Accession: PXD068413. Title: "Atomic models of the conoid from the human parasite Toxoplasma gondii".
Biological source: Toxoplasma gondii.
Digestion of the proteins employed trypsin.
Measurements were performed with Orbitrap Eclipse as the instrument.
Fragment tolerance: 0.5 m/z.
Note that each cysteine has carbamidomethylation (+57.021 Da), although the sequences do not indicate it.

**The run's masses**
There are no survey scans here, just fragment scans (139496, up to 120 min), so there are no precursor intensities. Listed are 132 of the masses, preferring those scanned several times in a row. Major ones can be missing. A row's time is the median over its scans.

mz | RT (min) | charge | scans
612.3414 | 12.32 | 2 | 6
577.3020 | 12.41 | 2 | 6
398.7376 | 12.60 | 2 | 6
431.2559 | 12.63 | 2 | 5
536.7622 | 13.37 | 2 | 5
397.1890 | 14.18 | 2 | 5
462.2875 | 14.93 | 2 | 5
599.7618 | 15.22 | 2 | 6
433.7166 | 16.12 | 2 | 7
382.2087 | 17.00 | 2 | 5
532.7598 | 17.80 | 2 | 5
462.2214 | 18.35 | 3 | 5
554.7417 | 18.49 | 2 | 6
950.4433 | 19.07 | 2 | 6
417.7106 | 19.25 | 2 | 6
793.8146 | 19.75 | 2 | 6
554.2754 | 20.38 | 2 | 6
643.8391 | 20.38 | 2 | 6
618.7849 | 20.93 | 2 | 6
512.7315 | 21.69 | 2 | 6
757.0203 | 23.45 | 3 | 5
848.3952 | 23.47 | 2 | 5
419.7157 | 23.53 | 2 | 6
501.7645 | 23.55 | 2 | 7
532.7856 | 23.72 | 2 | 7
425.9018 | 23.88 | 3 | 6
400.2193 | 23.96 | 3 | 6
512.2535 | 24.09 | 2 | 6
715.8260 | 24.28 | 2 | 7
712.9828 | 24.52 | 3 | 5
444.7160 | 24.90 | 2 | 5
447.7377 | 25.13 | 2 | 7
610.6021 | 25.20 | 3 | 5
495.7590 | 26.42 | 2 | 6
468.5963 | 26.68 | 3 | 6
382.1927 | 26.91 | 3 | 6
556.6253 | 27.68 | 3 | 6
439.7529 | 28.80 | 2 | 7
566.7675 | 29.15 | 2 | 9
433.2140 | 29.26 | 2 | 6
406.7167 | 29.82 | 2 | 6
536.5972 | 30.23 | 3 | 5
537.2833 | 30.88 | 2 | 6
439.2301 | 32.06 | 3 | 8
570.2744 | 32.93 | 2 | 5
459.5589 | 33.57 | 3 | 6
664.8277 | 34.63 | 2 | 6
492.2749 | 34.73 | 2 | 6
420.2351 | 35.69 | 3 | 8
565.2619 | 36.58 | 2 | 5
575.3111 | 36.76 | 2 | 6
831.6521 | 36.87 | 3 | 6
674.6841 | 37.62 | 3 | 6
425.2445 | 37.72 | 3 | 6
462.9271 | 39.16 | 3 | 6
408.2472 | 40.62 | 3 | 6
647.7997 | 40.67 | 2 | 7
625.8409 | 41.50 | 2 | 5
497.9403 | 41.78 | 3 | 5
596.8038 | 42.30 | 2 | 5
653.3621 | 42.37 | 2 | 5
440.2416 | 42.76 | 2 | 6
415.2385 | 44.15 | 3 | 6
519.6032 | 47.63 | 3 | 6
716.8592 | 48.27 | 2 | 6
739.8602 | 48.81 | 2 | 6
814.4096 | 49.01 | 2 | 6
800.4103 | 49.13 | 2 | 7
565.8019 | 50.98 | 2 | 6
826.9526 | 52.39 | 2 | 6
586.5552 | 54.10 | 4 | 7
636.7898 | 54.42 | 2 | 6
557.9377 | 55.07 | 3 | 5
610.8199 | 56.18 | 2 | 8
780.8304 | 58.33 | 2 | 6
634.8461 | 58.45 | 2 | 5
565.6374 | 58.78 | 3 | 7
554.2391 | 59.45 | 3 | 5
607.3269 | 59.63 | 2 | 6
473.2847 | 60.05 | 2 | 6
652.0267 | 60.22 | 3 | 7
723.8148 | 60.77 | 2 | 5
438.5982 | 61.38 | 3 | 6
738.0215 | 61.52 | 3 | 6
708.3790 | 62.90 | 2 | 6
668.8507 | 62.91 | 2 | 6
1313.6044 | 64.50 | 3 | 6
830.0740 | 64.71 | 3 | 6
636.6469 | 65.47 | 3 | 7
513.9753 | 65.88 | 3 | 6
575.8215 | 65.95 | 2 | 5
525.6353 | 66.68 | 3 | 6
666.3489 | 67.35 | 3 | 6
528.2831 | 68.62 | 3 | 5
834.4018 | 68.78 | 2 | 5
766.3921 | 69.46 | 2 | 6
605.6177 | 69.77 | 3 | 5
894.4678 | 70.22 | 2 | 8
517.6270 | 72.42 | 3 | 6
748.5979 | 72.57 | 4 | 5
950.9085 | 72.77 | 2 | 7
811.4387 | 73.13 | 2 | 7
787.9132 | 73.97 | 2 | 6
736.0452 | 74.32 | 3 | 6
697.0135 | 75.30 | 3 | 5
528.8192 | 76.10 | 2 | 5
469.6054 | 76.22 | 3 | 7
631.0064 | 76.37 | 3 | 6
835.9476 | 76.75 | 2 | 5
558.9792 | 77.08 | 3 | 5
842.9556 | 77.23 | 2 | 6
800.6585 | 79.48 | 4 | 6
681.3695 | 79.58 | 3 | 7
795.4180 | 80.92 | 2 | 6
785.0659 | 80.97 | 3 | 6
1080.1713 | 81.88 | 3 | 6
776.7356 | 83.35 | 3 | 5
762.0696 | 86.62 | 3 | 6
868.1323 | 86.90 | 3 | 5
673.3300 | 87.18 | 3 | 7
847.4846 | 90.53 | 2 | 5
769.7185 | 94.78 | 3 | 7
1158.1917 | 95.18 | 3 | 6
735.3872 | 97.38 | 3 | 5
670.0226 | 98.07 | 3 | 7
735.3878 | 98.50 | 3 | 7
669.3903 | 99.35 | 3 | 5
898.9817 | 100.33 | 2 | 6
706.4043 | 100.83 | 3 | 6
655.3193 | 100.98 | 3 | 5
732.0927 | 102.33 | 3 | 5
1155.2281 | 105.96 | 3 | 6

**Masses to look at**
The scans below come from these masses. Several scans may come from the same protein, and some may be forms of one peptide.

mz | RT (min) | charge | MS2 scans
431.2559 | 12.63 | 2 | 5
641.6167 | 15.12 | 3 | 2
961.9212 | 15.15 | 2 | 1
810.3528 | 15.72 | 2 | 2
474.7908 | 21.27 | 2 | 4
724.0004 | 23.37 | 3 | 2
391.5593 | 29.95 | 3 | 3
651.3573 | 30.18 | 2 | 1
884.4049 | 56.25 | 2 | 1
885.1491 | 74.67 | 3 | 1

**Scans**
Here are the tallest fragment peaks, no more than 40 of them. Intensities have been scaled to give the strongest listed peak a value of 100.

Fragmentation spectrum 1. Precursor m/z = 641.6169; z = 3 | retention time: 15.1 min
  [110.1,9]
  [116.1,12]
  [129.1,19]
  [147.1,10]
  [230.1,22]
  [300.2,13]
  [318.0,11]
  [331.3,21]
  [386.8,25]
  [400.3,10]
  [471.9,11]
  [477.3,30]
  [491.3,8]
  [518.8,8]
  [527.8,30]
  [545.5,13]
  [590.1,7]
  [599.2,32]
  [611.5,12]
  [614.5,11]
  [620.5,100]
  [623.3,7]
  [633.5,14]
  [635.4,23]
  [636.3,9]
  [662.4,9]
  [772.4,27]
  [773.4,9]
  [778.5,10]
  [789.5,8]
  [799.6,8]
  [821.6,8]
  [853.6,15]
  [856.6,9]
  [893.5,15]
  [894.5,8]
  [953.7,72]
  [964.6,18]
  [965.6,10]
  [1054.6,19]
Proposed sequence: M(ox)RVCVM(ox)GDAVHCEQAK - 90%
From: Ribosomal protein (RPL10A, A0A125YJN7)
Peak labels: y1 147.1, y5 635.4, y6 772.4, y6^2 386.8, y8^2 471.9, b5 662.4, b8^2 491.3, b13^2 789.5, b14^2 853.6, y1-H2O 129.1, imm H 110.1, y5+i 636.3, y6+i 773.4

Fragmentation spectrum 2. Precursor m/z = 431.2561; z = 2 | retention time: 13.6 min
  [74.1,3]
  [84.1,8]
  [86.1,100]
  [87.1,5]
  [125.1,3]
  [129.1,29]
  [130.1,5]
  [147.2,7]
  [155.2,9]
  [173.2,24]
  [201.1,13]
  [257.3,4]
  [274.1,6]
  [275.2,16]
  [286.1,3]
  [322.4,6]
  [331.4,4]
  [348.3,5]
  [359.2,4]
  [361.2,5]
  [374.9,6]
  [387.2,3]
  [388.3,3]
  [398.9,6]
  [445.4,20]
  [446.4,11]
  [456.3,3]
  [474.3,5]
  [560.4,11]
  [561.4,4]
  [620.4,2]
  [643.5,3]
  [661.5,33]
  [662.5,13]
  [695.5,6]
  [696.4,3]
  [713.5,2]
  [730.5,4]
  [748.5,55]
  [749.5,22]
Proposed sequence: LSTDGLKK - 98%
From: Ribosomal protein (RPL10A, A0A125YJN7)
Peak labels: y1 147.2, y2 275.2, y4 445.4, y5 560.4, y6 661.5, y6^2 331.4, y7 748.5, y7^2 374.9, b2 201.1, b5 474.3, y1-H2O 129.1, y2-H2O 257.3, y6-H2O 643.5, y7-H2O 730.5, b5-H2O 456.3, a2 173.2, a3 274.1, y5+i 561.4, y6+i 662.5, y7+i 749.5

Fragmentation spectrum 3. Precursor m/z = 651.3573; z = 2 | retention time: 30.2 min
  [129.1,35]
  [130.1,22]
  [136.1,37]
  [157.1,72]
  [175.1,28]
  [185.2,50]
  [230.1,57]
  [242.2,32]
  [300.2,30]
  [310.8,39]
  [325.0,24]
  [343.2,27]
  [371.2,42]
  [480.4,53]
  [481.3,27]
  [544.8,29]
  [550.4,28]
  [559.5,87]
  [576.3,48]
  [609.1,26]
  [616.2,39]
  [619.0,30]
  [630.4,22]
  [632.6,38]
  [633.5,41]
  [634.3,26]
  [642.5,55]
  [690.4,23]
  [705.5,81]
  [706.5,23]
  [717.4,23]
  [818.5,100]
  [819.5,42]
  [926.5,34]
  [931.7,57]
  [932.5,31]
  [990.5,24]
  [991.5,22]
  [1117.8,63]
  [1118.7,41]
Proposed sequence: AIGEILEGSREK - 99%
From: Ribosomal protein (RPL10A, A0A125YJN7)
Peak labels: y5 576.3, y6 705.5, y7 818.5, y8 931.7, y10 1117.8, y10^2 559.5, y11^2 616.2, b2 185.2, b3 242.2, b4 371.2, y1-H2O 129.1, y10-H2O^2 550.4, a2 157.1, a4 343.2, precursor-H2O^2 642.5, y6+i 706.5, y7+i 819.5, y8+i 932.5, y10+i 1118.7

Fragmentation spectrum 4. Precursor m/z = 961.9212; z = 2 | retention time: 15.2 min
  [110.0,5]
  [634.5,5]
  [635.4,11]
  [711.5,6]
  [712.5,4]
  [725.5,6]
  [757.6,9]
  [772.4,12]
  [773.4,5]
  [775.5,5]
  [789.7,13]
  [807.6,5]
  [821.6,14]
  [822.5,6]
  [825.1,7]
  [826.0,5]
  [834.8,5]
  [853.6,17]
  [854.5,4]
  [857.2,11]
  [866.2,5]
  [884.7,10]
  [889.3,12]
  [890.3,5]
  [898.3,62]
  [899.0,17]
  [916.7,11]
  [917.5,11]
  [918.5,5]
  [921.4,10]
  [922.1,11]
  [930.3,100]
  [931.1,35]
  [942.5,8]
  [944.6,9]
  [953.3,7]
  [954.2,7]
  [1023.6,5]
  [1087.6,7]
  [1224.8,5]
Same neutral mass as scan 1, at another charge and at about the same time. Recurring here: scan 1's b13^2, y5 and y6.
Proposed sequence: M(ox)RVCVM(ox)GDAVHCEQAK - 90%
From: Ribosomal protein (RPL10A, A0A125YJN7)
Peak labels: y5 635.4, y6 772.4, y8 942.5, b7 866.2, b13^2 789.7, b15^2 889.3, a5 634.5, b14^2 or y7-H2O 853.6, imm H 110.0, y6+i 773.4

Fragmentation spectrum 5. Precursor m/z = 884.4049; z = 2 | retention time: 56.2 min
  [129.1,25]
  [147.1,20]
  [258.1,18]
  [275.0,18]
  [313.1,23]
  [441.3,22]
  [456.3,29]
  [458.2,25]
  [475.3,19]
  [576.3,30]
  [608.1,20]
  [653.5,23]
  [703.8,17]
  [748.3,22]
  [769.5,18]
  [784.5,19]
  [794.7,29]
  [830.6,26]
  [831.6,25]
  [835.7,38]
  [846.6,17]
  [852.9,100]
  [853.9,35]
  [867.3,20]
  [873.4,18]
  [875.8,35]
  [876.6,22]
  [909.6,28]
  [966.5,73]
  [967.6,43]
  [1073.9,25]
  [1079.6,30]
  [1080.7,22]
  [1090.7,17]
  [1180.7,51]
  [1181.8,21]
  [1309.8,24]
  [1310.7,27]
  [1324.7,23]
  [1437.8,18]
Proposed sequence: GGSEGAETLGDAFTQAEK - 99%
From: Uncharacterized protein (TGME49_255300, S8F6K4)
Peak labels: y1 147.1, y4 475.3, y5 576.3, y7 794.7, y8 909.6, y9 966.5, y10 1079.6, y11 1180.7, y12 1309.8, y14 1437.8, y1-H2O 129.1, y2-H2O 258.1, y4-NH3 458.2, b4-H2O 313.1, b6-H2O 441.3, precursor-H2O^2 875.8, y9+i 967.6, y10+i 1080.7, y11+i 1181.8

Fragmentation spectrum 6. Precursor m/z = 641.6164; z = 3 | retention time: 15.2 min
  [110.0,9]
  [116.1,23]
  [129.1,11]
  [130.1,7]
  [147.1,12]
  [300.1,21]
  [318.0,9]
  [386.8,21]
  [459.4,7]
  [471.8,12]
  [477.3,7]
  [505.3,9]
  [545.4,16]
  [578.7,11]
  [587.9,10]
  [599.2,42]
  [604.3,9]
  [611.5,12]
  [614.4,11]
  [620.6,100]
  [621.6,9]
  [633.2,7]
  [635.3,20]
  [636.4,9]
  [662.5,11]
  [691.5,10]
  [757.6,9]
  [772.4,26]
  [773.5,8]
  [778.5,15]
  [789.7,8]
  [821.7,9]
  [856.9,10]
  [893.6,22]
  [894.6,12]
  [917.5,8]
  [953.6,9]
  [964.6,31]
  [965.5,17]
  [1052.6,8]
The same neutral mass as scan 4, at another charge and at about the same time. Recurring here: scan 4's b13^2, y5 and y6.
Proposed sequence: M(ox)RVCVM(ox)GDAVHCEQAK - 99%
From: Ribosomal protein (RPL10A, A0A125YJN7)
Peak labels: y1 147.1, y5 635.3, y6 772.4, y6^2 386.8, y8^2 471.8, b5 662.5, b9 1052.6, b13^2 789.7, y1-H2O 129.1, imm H 110.0, y5+i 636.4, y6+i 773.5

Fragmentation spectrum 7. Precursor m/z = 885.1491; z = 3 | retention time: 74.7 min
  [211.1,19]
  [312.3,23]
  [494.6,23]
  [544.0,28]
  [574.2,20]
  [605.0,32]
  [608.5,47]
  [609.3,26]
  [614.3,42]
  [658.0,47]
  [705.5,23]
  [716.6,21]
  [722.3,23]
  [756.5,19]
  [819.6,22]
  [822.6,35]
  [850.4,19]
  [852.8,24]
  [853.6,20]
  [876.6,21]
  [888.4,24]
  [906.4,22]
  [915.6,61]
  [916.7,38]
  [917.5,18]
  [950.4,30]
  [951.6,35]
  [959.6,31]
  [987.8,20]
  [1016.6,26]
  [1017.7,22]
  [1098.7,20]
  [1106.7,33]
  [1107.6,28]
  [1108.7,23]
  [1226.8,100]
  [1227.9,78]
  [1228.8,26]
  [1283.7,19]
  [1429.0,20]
Proposed sequence: VEPQGHTSNPPAVLPLTPTQTLSLR - 90%
From: Uncharacterized protein (TGME49_255300, S8F6K4)
Peak labels: y8 915.6, y9 1016.6, y11 1226.8, y11^2 614.3, y16^2 852.8, b9 950.4, b12^2 608.5, b13^2 658.0, b16^2 819.6, b2-H2O 211.1, b14-H2O^2 705.5, y8+i 916.7, y11+i 1227.9

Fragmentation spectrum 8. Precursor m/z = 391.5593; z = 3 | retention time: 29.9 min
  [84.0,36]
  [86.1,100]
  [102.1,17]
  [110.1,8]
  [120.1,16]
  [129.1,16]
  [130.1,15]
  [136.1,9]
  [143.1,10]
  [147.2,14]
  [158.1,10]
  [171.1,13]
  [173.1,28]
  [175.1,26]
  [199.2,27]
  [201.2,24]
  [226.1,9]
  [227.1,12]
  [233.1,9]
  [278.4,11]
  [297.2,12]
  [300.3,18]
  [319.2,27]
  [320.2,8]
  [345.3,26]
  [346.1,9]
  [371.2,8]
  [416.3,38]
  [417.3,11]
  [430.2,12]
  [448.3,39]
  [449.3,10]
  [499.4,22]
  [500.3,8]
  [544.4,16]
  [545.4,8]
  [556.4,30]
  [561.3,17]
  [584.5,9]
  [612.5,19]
Proposed sequence: KAIGEILEGSR - 99%
From: Ribosomal protein (RPL10A, A0A125YJN7)
Peak labels: y1 175.1, y3 319.2, y4 448.3, y5 561.3, b5 499.4, b6 612.5, y1-NH3 158.1, y4-H2O 430.2, y5-NH3 544.4, imm L/I 86.1, y4+i 449.3, b5+i 500.3

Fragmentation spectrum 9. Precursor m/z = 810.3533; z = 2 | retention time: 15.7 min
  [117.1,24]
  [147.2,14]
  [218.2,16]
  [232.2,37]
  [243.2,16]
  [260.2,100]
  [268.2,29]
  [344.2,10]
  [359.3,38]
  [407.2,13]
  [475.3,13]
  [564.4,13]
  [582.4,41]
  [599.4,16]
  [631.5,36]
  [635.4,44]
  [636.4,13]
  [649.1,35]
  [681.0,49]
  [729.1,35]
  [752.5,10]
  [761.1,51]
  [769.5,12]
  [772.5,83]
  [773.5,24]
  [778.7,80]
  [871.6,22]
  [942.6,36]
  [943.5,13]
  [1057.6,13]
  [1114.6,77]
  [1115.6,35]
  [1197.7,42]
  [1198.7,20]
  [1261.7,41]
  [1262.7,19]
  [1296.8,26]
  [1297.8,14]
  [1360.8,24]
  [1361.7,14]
Compared with scan 6, this peptide measures about 303.14 Da lighter. Shared peaks include that scan's y1, y5 and y6. Shifted by that mass: that scan's b5 to 359.3 (b3 here).
Proposed sequence: VCVM(ox)GDAVHCEQAK - 99%
From: Ribosomal protein (RPL10A, A0A125YJN7)
Peak labels: y1 147.2, y2 218.2, y4 475.3, y5 635.4, y6 772.5, y7 871.6, y8 942.6, y9 1057.6, y10 1114.6, y11 1261.7, y11^2 631.5, y12 1360.8, y12^2 681.0, y13^2 761.1, b2 260.2, b3 359.3, b2-NH3 243.2, b10-H2O^2 564.4, a2 232.2, y5+i 636.4, y6+i 773.5, y8+i 943.5, y10+i 1115.6, y11+i 1262.7, y12+i 1361.7

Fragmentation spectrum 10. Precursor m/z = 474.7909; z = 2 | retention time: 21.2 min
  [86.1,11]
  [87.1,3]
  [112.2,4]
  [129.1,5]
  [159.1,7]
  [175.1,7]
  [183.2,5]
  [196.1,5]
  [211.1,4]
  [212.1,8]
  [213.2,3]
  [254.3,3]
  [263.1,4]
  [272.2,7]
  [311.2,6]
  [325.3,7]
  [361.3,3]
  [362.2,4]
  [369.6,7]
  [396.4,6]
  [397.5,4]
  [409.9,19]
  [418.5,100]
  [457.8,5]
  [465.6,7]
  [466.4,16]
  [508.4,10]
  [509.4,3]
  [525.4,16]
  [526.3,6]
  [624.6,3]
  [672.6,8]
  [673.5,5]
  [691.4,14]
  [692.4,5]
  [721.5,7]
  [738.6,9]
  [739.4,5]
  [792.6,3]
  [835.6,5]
Proposed sequence: LPNVPRPR - 99%
From: Ribosomal protein (RPL10A, A0A125YJN7)
Peak labels: y1 175.1, y2 272.2, y4 525.4, y5 624.6, y6 738.6, y7 835.6, y7^2 418.5, b2 211.1, b3 325.3, y2-H2O 254.3, y4-NH3 508.4, y6-NH3 721.5, a2 183.2, y4-NH3+i 509.4, y4+i 526.3, y6+i 739.4

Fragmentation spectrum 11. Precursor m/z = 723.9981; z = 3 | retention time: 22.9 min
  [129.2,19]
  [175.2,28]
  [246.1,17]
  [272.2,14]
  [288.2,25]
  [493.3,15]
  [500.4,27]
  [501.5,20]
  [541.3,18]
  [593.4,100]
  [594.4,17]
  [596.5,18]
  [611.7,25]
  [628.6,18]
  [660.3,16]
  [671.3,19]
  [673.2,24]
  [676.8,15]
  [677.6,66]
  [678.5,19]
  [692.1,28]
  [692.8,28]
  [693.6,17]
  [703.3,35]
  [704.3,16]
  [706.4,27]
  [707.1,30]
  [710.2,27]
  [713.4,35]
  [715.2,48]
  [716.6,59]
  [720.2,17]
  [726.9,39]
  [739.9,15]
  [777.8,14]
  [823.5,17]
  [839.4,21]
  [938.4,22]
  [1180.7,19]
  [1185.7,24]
Proposed sequence: TGEAEEEAPAPSEDEKPVER - 90%
From: Uncharacterized protein (TGME49_255300, S8F6K4)
Peak labels: y1 175.2, y4 500.4, y10 1185.7, y10^2 593.4, y12^2 677.6, y14^2 777.8, b3 288.2, b10^2 493.3, y5 or y17^3 628.6

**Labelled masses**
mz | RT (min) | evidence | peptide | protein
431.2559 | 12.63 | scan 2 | LSTDGLKK | RPL10A
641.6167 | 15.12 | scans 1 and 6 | M(ox)RVCVM(ox)GDAVHCEQAK | RPL10A
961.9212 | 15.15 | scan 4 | M(ox)RVCVM(ox)GDAVHCEQAK | RPL10A
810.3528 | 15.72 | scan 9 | VCVM(ox)GDAVHCEQAK | RPL10A
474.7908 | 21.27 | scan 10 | LPNVPRPR | RPL10A
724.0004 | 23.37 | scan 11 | TGEAEEEAPAPSEDEKPVER | Uncharacterized protein (S8F6K4)
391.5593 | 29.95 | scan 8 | KAIGEILEGSR | RPL10A
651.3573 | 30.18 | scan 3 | AIGEILEGSREK | RPL10A
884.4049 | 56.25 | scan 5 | GGSEGAETLGDAFTQAEK | Uncharacterized protein (S8F6K4)
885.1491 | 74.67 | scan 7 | VEPQGHTSNPPAVLPLTPTQTLSLR | Uncharacterized protein (S8F6K4)

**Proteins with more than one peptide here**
- Scans 1, 2, 3, 4, 6, 8, 9 and 10: 6 peptides of Ribosomal protein (RPL10A, A0A125YJN7). These scans cover residues 4-23 and 54-77 of its 217 residues.
- Scans 5, 7 and 11: 3 peptides of Uncharacterized protein (TGME49_255300, S8F6K4). These scans cover residues 1686-1703, 1779-1803 and 1968-1987 of its 2496 residues.